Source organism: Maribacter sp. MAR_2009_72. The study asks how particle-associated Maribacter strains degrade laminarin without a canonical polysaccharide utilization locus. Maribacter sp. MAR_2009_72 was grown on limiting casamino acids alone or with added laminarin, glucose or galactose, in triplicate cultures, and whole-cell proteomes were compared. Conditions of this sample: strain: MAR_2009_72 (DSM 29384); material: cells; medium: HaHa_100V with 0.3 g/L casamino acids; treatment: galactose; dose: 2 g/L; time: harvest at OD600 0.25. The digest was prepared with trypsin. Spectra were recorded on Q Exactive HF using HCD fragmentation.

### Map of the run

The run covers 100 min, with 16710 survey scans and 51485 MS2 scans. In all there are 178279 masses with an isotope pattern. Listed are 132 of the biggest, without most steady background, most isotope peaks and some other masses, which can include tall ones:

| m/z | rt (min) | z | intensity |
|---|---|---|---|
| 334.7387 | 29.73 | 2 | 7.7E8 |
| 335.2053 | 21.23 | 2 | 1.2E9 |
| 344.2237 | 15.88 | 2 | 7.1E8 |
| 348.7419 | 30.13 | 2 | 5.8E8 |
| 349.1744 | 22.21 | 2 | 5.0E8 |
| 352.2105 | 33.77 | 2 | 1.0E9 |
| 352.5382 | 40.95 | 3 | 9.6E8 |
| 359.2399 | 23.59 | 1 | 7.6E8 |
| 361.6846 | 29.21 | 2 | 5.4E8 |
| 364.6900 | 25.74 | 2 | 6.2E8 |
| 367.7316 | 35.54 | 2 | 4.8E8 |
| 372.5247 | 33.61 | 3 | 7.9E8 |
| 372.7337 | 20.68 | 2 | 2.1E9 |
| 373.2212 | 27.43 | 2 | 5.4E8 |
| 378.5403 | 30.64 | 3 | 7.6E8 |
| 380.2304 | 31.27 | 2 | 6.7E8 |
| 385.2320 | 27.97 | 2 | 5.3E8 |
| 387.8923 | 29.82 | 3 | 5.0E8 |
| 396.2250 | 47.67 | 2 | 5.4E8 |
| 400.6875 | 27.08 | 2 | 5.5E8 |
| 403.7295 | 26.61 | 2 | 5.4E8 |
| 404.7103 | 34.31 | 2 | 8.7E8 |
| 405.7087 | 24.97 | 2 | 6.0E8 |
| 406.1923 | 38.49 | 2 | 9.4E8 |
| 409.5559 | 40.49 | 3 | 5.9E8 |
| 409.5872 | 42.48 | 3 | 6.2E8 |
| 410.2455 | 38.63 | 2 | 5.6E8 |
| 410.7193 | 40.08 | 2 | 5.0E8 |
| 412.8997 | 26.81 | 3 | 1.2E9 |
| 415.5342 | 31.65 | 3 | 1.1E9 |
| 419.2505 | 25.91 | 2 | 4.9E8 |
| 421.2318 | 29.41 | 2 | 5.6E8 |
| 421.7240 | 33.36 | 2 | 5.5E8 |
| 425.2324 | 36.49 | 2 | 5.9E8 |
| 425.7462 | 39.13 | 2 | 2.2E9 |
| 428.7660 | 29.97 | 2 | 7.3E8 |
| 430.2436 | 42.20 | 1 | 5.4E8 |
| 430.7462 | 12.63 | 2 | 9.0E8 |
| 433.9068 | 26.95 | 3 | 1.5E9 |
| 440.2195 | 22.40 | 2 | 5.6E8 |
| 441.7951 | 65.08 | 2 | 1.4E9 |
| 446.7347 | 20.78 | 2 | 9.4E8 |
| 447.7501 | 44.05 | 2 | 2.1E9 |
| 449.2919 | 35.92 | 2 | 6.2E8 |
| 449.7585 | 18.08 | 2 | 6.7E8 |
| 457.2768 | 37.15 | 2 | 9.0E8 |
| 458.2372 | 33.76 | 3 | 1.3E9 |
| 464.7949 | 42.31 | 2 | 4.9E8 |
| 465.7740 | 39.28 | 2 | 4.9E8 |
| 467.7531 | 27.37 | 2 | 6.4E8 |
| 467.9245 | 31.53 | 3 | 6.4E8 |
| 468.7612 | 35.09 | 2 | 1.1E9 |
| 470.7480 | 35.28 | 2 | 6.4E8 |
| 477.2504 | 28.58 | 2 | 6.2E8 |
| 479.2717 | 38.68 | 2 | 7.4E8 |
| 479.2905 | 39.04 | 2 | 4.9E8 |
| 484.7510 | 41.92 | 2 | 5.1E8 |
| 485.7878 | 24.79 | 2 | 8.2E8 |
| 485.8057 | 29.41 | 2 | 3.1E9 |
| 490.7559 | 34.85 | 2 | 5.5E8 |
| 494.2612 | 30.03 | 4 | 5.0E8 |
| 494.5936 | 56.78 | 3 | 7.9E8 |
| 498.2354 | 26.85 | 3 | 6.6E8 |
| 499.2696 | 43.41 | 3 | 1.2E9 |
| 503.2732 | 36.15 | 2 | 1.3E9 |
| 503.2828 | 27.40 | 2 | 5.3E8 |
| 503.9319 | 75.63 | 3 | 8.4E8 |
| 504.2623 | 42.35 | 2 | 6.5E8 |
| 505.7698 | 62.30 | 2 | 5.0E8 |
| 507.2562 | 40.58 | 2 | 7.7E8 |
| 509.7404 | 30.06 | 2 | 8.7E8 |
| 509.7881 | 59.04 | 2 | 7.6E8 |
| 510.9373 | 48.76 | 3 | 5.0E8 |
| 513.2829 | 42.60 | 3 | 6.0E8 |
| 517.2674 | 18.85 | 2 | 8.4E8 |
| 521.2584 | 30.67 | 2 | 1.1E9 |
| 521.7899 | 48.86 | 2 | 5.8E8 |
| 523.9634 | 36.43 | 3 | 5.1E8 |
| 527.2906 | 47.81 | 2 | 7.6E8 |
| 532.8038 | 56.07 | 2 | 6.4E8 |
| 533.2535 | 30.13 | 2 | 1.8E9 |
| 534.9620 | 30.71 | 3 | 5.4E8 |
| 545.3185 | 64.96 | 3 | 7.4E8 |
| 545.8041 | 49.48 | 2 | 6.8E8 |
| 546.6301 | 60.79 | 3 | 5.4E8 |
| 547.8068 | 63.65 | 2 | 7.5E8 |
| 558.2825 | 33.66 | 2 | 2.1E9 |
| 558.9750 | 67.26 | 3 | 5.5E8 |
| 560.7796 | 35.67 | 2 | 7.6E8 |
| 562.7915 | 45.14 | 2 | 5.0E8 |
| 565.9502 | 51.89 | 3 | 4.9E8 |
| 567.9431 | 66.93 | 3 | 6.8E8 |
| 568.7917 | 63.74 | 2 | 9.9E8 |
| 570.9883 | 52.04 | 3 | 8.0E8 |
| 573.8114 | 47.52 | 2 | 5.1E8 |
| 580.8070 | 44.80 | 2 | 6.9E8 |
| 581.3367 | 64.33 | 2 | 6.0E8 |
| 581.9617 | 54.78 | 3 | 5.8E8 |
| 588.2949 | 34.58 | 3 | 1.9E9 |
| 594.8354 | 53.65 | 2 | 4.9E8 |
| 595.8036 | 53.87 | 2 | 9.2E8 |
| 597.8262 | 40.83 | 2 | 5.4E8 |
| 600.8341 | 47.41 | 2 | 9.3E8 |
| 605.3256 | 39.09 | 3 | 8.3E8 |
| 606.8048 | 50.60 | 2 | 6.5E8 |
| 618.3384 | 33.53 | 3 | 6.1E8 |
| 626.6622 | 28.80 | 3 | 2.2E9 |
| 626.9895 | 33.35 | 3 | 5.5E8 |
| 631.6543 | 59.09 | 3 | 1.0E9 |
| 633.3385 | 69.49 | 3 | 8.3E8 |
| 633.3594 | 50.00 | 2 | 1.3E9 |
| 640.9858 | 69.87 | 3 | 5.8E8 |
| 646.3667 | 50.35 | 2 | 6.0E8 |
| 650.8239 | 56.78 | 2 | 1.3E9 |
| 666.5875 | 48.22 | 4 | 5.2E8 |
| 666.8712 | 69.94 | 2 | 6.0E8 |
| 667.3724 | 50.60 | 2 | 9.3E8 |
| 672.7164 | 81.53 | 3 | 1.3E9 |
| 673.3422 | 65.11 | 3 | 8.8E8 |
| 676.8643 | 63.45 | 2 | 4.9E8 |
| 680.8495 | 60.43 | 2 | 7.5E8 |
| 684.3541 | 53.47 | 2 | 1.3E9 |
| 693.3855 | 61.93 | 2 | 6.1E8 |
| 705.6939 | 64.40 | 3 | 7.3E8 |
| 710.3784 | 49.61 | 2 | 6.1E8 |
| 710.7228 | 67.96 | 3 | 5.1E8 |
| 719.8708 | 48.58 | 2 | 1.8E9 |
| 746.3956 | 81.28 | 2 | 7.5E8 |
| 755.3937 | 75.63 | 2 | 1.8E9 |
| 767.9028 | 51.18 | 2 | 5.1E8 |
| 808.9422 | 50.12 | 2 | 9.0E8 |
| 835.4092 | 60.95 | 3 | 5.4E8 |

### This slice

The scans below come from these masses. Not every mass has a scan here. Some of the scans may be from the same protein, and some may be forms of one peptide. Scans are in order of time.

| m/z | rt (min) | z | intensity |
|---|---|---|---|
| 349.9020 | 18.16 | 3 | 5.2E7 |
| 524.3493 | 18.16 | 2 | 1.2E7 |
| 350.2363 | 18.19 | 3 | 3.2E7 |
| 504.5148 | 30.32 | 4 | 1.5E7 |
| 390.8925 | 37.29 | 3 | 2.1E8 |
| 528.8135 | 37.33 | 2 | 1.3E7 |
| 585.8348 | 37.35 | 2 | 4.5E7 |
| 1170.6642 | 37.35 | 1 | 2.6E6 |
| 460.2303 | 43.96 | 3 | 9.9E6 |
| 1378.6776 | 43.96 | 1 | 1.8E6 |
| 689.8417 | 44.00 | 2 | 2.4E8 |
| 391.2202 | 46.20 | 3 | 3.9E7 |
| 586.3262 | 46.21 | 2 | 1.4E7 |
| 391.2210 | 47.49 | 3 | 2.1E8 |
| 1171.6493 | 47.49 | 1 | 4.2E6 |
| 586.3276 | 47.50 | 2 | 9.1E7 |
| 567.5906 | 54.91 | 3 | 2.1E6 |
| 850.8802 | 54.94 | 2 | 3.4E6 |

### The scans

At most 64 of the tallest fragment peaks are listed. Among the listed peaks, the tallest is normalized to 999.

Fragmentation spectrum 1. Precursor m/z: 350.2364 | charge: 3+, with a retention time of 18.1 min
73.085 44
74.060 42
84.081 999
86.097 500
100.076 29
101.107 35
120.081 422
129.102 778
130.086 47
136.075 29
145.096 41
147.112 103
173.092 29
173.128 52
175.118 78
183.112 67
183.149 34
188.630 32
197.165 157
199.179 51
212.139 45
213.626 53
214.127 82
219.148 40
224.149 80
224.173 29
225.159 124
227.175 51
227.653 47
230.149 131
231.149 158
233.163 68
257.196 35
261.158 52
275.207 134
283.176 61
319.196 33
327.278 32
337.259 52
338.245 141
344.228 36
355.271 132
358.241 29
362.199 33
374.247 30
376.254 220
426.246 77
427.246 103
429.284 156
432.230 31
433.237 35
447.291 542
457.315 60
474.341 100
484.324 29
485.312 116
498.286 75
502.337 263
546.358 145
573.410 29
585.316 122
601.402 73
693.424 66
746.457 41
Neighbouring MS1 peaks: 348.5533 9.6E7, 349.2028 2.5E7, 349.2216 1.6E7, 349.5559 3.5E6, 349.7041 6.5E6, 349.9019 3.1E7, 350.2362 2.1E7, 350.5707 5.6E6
Interpretation: KILFVATKK selected as M+1 (99%)
Source protein: Small ribosomal subunit protein uS2 (rpsB, A0A1H4MRI2, Maribacter dokdonensis)
Fragment assignments: 74.06 y1²⁺, 84.08 immonium K-NH3, 86.10 immonium L/I, 101.11 a1, 120.08 immonium F, 129.10 y1-H2O, 130.09 y1-NH3, 145.10 internal-AT-CO, 147.11 y1, 173.09 internal-AT, 188.63 y3²⁺, 199.18 internal-IL-CO, 212.14 internal-TK-H2O, 224.15 y4²⁺, 224.17 b2-H2O, 225.16 b2-NH3, 227.18 internal-IL, 230.15 internal-TK, 233.16 internal-LF-CO, 257.20 y2-H2O, 261.16 internal-LF, 275.21 y2, 327.28 a3, 337.26 b3-H2O, 338.25 b3-NH3, 344.23 precursor-NH3³⁺, 355.27 b3, 358.24 y3-H2O, 376.25 y3, 429.28 y4-H2O, 447.29 y4, 474.34 a4, 484.32 b4-H2O, 485.31 b4-NH3, 502.34 b4, 546.36 y5, 573.41 a5, 601.40 b5, 693.42 y6

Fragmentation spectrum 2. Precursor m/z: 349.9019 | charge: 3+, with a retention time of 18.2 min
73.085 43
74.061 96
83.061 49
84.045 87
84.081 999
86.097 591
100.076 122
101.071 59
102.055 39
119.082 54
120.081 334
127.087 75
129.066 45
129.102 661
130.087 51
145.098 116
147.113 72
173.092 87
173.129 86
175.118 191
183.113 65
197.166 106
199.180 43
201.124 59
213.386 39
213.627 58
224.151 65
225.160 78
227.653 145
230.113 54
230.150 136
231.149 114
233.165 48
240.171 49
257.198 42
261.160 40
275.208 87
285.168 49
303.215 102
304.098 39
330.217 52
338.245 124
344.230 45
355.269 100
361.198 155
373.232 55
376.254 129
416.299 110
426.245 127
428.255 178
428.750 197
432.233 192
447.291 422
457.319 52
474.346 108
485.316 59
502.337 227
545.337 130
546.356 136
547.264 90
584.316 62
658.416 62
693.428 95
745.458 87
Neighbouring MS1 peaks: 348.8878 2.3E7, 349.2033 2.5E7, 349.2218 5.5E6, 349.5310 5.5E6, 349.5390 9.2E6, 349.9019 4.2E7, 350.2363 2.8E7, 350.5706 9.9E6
Interpretation: KILFVATKK (99%)
Source protein: Small ribosomal subunit protein uS2 (rpsB, A0A1H4MRI2, Maribacter dokdonensis)
Fragment assignments: 74.06 y1²⁺, 84.08 immonium K-NH3, 86.10 immonium L/I, 120.08 immonium F, 129.10 y1-H2O, 130.09 y1-NH3, 147.11 y1, 224.15 y4²⁺, 225.16 b2-NH3, 257.20 y2-H2O, 275.21 y2, 338.25 b3-NH3, 344.23 precursor-NH3³⁺, 355.27 b3, 376.25 y3, 447.29 y4, 474.35 a4, 485.32 b4-NH3, 502.34 b4, 546.36 y5, 693.43 y6

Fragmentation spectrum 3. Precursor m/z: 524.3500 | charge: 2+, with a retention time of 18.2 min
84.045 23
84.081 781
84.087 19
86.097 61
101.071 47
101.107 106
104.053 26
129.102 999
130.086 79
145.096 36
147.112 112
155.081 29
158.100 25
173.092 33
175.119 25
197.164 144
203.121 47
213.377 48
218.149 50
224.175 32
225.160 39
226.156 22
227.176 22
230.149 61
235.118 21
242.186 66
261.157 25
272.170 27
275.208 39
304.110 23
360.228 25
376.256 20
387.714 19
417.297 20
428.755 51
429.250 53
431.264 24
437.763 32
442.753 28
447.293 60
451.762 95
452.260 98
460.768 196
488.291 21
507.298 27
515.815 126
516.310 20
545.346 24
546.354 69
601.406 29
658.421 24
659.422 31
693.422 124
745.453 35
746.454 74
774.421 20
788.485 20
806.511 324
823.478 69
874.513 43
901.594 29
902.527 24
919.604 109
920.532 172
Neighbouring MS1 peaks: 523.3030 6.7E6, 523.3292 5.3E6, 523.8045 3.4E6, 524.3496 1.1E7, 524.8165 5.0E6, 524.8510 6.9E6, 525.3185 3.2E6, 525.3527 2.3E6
The same neutral mass as scan 2, at another charge and at about the same time. Recurring here: that scan's y1, y2, y3, y4, y5 and y6.
Interpretation: KILFVATKK (99%)
Source protein: Small ribosomal subunit protein uS2 (rpsB, A0A1H4MRI2, Maribacter dokdonensis)
Fragment assignments: 84.08 immonium K-NH3, 86.10 immonium L/I, 101.11 a1, 129.10 y1-H2O, 130.09 y1-NH3, 147.11 y1, 224.18 b2-H2O, 225.16 b2-NH3, 242.19 b2, 275.21 y2, 360.23 internal-LFV, 376.26 y3, 431.26 internal-LFVA, 447.29 y4, 546.35 y5, 601.41 b5, 693.42 y6, 806.51 y7, 901.59 b8, 919.60 y8

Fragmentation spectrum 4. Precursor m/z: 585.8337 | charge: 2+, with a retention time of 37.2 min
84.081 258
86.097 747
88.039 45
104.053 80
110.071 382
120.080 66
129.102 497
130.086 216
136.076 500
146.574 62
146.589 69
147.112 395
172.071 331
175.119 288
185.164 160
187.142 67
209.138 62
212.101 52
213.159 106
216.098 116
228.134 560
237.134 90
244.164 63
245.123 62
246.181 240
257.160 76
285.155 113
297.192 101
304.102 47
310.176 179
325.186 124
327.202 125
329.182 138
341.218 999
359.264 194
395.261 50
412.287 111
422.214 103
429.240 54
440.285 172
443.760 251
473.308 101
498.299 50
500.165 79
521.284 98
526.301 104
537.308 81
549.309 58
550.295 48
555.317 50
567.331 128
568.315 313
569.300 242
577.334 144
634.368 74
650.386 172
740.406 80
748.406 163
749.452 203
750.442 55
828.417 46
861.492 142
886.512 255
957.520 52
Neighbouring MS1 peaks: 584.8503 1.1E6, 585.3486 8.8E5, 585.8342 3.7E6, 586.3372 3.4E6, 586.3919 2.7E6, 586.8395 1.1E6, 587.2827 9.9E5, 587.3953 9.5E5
Interpretation: NGIHVINLYK (99%)
Source protein: Small ribosomal subunit protein uS2 (rpsB, A0A1H4MRI2, Maribacter dokdonensis)
Fragment assignments: 84.08 immonium K-NH3, 86.10 immonium L/I, 110.07 immonium H, 129.10 y1-H2O, 130.09 y1-NH3, 136.08 immonium Y, 147.11 y1, 172.07 b2, 185.16 internal-VI-CO, 209.14 internal-HV-CO, 213.16 internal-VI, 228.13 internal-IN, 237.13 internal-HV, 257.16 a3, 285.16 b3, 310.18 y2, 327.20 internal-VIN, 341.22 internal-INL, 422.21 b4, 440.29 internal-VINL, 443.76 y7²⁺, 521.28 b5, 634.37 b6, 650.39 y5, 748.41 b7, 749.45 y6, 861.49 b8, 886.51 y7

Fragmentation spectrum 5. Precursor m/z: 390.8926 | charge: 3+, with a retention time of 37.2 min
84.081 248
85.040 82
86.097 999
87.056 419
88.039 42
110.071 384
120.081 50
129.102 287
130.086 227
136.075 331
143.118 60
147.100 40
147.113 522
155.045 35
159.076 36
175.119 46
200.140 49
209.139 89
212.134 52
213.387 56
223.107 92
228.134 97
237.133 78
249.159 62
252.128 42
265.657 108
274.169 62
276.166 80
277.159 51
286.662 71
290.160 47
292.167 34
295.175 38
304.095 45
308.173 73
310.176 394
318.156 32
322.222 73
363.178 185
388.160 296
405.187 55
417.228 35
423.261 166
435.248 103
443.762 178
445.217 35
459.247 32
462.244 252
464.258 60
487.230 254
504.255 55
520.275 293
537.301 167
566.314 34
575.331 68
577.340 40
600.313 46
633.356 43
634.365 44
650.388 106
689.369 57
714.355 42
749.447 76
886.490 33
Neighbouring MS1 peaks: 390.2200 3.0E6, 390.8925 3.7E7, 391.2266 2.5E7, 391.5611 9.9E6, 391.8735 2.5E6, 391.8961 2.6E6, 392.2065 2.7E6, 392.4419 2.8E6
Same neutral mass as scan 4, in a different charge state and at about the same time. Recurring here: scan 4's b6, y1, y2, y5, y6 and y7²⁺.
Interpretation: NGIHVINLYK (99%)
Source protein: Small ribosomal subunit protein uS2 (rpsB, A0A1H4MRI2, Maribacter dokdonensis)
Fragment assignments: 84.08 immonium K-NH3, 86.10 immonium L/I, 87.06 a1, 110.07 immonium H, 129.10 y1-H2O, 130.09 y1-NH3, 136.08 immonium Y, 147.11 y1, 155.05 b2-NH3, 200.14 internal-IN-CO, 209.14 internal-HV-CO, 212.13 y3²⁺, 228.13 internal-IN, 237.13 internal-HV, 292.17 y2-H2O, 308.17 internal-GIH, 310.18 y2, 405.19 b4-NH3, 423.26 y3, 435.25 y7-NH3²⁺, 443.76 y7²⁺, 504.26 b5-NH3, 520.28 y4-NH3, 537.30 y4, 633.36 y5-NH3, 634.37 b6, 650.39 y5, 749.45 y6

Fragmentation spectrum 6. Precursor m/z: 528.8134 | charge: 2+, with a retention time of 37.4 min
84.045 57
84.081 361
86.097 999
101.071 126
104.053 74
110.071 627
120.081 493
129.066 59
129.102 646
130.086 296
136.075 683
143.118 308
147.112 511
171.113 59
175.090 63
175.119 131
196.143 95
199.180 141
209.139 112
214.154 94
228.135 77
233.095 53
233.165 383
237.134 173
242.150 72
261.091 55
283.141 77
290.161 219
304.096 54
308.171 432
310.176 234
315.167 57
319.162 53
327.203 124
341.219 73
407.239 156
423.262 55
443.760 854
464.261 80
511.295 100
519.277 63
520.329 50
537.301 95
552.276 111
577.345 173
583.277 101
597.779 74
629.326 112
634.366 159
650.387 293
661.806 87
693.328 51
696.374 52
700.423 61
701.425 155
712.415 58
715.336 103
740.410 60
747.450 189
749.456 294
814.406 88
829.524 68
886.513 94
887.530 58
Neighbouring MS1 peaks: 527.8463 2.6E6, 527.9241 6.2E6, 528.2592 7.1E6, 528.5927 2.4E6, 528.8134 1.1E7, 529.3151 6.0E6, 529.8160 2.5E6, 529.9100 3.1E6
Compared with scan 4, the neutral mass is about 114.04 Da lighter. The two peak together, so the shorter may have broken off the longer in the ion source. The peaks in common include that scan's y1, y2, y5, y6, y7 and y7²⁺. Moved by the same mass: that scan's b3 to 171.11 (b2 here), b4 to 308.17 (b3 here), b5 to 407.24 (b4 here), b7 to 634.37 (b6 here), b8 to 747.45 (b7 here).
Interpretation: GIHVINLYK (99%)
Source protein: Small ribosomal subunit protein uS2 (rpsB, A0A1H4MRI2, Maribacter dokdonensis)
Fragment assignments: 84.08 immonium K-NH3, 86.10 immonium L/I, 110.07 immonium H, 129.10 y1-H2O, 130.09 y1-NH3, 136.08 immonium Y, 143.12 a2, 147.11 y1, 171.11 b2, 209.14 internal-HV-CO, 228.14 internal-IN, 237.13 internal-HV, 290.16 b3-H2O, 308.17 b3, 310.18 y2, 327.20 internal-VIN, 341.22 internal-INL, 407.24 b4, 423.26 y3, 443.76 y7²⁺, 464.26 internal-HVIN, 537.30 y4, 634.37 b6, 650.39 y5, 747.45 b7, 749.46 y6, 886.51 y7

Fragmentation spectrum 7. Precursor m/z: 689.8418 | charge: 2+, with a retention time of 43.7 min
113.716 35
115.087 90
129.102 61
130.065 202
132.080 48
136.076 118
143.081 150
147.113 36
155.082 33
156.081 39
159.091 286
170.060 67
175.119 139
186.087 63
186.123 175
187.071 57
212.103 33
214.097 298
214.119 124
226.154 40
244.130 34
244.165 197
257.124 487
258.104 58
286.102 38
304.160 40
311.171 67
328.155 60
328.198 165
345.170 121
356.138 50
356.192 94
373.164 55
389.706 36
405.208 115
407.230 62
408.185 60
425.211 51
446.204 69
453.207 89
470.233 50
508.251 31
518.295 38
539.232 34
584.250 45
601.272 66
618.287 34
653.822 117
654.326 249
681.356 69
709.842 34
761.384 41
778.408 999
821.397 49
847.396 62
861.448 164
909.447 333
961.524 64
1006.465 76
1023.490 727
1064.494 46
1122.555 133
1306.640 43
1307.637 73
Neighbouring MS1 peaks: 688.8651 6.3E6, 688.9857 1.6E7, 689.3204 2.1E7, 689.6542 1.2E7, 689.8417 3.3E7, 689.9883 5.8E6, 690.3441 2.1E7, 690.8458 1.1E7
Interpretation: AANVNMPYITER (99%)
Source protein: Small ribosomal subunit protein uS2 (rpsB, A0A1H4MRI2, Maribacter dokdonensis)
Fragment assignments: 115.09 a2, 136.08 immonium Y, 143.08 b2, 175.12 y1, 186.09 internal-AN, 186.12 internal-NV-CO, 214.12 internal-NV, 257.12 b3, 304.16 y2, 328.20 a4, 356.19 b4, 389.71 y6²⁺, 405.21 y3, 453.21 b5-NH3, 470.23 b5, 518.30 y4, 584.25 b6-NH3, 601.27 b6, 654.33 y11²⁺, 681.36 y5, 761.38 y6-NH3, 778.41 y6, 909.45 y7, 1006.47 y8-NH3, 1023.49 y8, 1122.56 y9, 1307.64 y11

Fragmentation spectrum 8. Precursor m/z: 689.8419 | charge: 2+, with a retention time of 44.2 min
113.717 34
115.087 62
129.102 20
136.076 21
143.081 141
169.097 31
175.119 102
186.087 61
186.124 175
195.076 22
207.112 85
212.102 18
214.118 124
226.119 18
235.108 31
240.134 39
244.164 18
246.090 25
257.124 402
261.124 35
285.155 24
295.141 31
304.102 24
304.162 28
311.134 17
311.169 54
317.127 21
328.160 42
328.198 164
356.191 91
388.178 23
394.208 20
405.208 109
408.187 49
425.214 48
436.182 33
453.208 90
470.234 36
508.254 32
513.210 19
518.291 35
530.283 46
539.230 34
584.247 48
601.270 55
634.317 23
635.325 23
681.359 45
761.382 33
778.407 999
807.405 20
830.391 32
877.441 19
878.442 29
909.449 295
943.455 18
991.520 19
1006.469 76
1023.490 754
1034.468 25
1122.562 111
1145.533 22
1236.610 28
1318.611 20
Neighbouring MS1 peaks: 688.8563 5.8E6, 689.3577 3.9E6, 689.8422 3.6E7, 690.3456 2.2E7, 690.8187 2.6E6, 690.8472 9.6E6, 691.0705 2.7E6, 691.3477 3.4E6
Same precursor as scan 7. The peaks in common include scan 7's y2, y3, y4, y5, y6, y7, y8 and y9.
Interpretation: AANVNMPYITER (99%)
Source protein: Small ribosomal subunit protein uS2 (rpsB, A0A1H4MRI2, Maribacter dokdonensis)
Fragment assignments: 115.09 a2, 136.08 immonium Y, 143.08 b2, 175.12 y1, 186.09 internal-AN, 186.12 internal-NV-CO, 214.12 internal-NV, 246.09 internal-NM, 257.12 b3, 261.12 internal-PY, 285.16 internal-ANV, 304.16 y2, 328.16 internal-NVN, 328.20 a4, 356.19 b4, 388.18 y3-NH3, 405.21 y3, 453.21 b5-NH3, 470.23 b5, 518.29 y4, 584.25 b6-NH3, 601.27 b6, 681.36 y5, 761.38 y6-NH3, 778.41 y6, 909.45 y7, 1006.47 y8-NH3, 1023.49 y8, 1122.56 y9, 1236.61 y10

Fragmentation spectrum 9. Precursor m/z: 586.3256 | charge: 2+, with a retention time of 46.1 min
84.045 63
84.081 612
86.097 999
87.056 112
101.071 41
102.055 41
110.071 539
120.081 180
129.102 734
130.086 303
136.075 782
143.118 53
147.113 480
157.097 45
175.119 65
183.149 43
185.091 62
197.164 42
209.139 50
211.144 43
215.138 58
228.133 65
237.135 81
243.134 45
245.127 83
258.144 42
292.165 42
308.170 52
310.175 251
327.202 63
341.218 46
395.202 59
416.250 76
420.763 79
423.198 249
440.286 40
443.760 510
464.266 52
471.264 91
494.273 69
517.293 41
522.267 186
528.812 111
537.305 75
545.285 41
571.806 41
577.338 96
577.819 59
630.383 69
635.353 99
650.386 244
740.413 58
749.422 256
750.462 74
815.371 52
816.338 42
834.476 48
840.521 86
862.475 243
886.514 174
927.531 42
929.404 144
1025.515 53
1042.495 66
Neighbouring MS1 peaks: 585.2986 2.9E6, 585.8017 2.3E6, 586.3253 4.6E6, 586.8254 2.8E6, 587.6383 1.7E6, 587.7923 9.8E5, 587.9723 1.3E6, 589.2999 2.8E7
Compared with scan 5, the neutral mass is about 0.98 Da heavier. Shared peaks include that scan's y1, y2, y4, y5 and y7²⁺. Shifted by that mass: scan 5's b6 to 635.35.
Interpretation: N[+0.9840]GIHVINLYK (99%)
Source protein: Small ribosomal subunit protein uS2 (rpsB, A0A1H4MRI2, Maribacter dokdonensis)
Fragment assignments: 84.08 immonium K-NH3, 86.10 immonium L/I, 87.06 immonium N, 110.07 immonium H, 129.10 y1-H2O, 130.09 y1-NH3, 136.08 immonium Y, 147.11 y1, 209.14 internal-HV-CO, 228.13 internal-IN, 237.14 internal-HV, 258.14 a3, 292.17 y2-H2O, 308.17 internal-GIH, 310.18 y2, 327.20 internal-VIN, 341.22 internal-INL, 395.20 a4, 423.20 b4, 440.29 internal-VINL, 443.76 y7²⁺, 494.27 a5, 522.27 b5, 528.81 y9²⁺, 537.31 y4, 635.35 b6, 650.39 y5, 834.48 a8, 862.48 b8, 886.51 y7

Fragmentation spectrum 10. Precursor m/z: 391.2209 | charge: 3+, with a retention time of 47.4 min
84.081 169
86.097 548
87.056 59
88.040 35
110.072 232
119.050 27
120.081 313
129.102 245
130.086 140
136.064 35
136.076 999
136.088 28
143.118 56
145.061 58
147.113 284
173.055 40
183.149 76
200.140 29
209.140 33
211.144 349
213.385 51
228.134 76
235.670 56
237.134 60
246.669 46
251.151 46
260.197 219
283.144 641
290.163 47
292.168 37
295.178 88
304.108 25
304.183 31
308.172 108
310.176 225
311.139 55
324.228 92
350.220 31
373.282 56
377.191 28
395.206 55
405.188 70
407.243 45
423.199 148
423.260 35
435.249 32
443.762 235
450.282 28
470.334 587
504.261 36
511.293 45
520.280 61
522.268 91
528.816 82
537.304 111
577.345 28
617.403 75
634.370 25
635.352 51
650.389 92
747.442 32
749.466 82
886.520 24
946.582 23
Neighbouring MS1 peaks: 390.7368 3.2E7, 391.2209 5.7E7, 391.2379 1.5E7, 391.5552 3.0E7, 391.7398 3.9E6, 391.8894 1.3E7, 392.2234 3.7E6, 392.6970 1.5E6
The same neutral mass as scan 9, at another charge. Recurring here: that scan's b6, y1, y2, y4, y5, y7, y7²⁺ and y9²⁺.
Interpretation: N[+0.9840]GIHVINLYK (99%)
Source protein: Small ribosomal subunit protein uS2 (rpsB, A0A1H4MRI2, Maribacter dokdonensis)
Fragment assignments: 84.08 immonium K-NH3, 86.10 immonium L/I, 87.06 immonium N, 88.04 a1, 110.07 immonium H, 129.10 y1-H2O, 130.09 y1-NH3, 136.08 immonium Y, 145.06 a2, 147.11 y1, 173.06 b2, 200.14 internal-IN-CO, 209.14 internal-HV-CO, 228.13 internal-IN, 237.13 internal-HV, 251.15 internal-IH, 292.17 y2-H2O, 308.17 internal-GIH, 310.18 y2, 350.22 internal-IHV, 395.21 a4, 405.19 b4-H2O, 407.24 internal-GIHV, 423.20 b4, 423.26 y3, 435.25 y7-NH3²⁺, 443.76 y7²⁺, 504.26 b5-H2O, 520.28 y4-NH3, 522.27 b5, 528.82 y9²⁺, 537.30 y4, 635.35 b6, 650.39 y5, 749.47 y6, 886.52 y7

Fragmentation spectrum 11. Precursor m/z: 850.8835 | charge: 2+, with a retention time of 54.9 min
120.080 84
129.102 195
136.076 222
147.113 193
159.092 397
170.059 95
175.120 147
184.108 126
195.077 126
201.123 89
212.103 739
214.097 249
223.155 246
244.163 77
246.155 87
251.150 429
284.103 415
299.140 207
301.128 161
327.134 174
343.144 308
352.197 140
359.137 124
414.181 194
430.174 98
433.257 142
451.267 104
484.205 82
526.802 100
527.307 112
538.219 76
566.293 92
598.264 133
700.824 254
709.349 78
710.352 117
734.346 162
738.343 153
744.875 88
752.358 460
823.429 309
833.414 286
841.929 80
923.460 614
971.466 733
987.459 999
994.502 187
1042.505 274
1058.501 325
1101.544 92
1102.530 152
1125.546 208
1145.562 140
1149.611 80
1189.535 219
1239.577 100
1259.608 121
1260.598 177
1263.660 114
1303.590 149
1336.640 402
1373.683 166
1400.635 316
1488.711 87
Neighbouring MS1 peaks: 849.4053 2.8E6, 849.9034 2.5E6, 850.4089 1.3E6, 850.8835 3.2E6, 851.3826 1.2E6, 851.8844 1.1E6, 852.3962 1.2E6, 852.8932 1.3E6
Interpretation: WNPNM[+15.9949]APYIYMER (98%)
Source protein: Small ribosomal subunit protein uS2 (rpsB, A0A1H4MRI2, Maribacter dokdonensis)
Fragment assignments: 136.08 immonium Y, 159.09 immonium W, 175.12 y1, 284.10 b2-NH3, 301.13 b2, 359.14 internal-PNM[+15.9949], 430.17 internal-PNM[+15.9949]A, 598.26 y4, 700.82 y11²⁺, 971.47 y7, 1042.51 y8, 1125.55 y9-CH4SO, 1189.54 y9, 1239.58 y10-CH4SO, 1303.59 y10, 1336.64 y11-CH4SO, 1400.64 y11

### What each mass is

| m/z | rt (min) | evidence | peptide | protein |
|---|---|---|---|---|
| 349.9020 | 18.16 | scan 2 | KILFVATKK | rpsB |
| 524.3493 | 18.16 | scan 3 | KILFVATKK | rpsB |
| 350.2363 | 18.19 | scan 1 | KILFVATKK selected as M+1 | rpsB |
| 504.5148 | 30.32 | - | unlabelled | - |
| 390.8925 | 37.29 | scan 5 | NGIHVINLYK | rpsB |
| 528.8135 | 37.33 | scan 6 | GIHVINLYK | rpsB |
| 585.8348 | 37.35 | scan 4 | NGIHVINLYK | rpsB |
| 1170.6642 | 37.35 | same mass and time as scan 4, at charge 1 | NGIHVINLYK | rpsB |
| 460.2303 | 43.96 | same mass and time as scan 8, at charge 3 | AANVNMPYITER | rpsB |
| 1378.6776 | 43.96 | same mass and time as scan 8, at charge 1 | AANVNMPYITER | rpsB |
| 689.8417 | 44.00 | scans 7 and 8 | AANVNMPYITER | rpsB |
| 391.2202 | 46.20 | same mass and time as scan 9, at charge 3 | N[+0.9840]GIHVINLYK | rpsB |
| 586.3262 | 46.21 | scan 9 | N[+0.9840]GIHVINLYK | rpsB |
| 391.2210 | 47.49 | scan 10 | N[+0.9840]GIHVINLYK | rpsB |
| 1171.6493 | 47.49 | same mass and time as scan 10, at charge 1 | N[+0.9840]GIHVINLYK | rpsB |
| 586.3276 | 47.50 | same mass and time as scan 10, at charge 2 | N[+0.9840]GIHVINLYK | rpsB |
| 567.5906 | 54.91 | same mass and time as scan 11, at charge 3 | WNPNM[+15.9949]APYIYMER | rpsB |
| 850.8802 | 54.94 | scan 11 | WNPNM[+15.9949]APYIYMER | rpsB |

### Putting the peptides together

- Scans 1, 2, 3, 4, 5, 6, 7, 8, 9, 10 and 11: 5 peptides of Small ribosomal subunit protein uS2 (rpsB, A0A1H4MRI2, Maribacter dokdonensis). These scans cover residues 23-45, 66-74 and 84-95 of its 377 residues.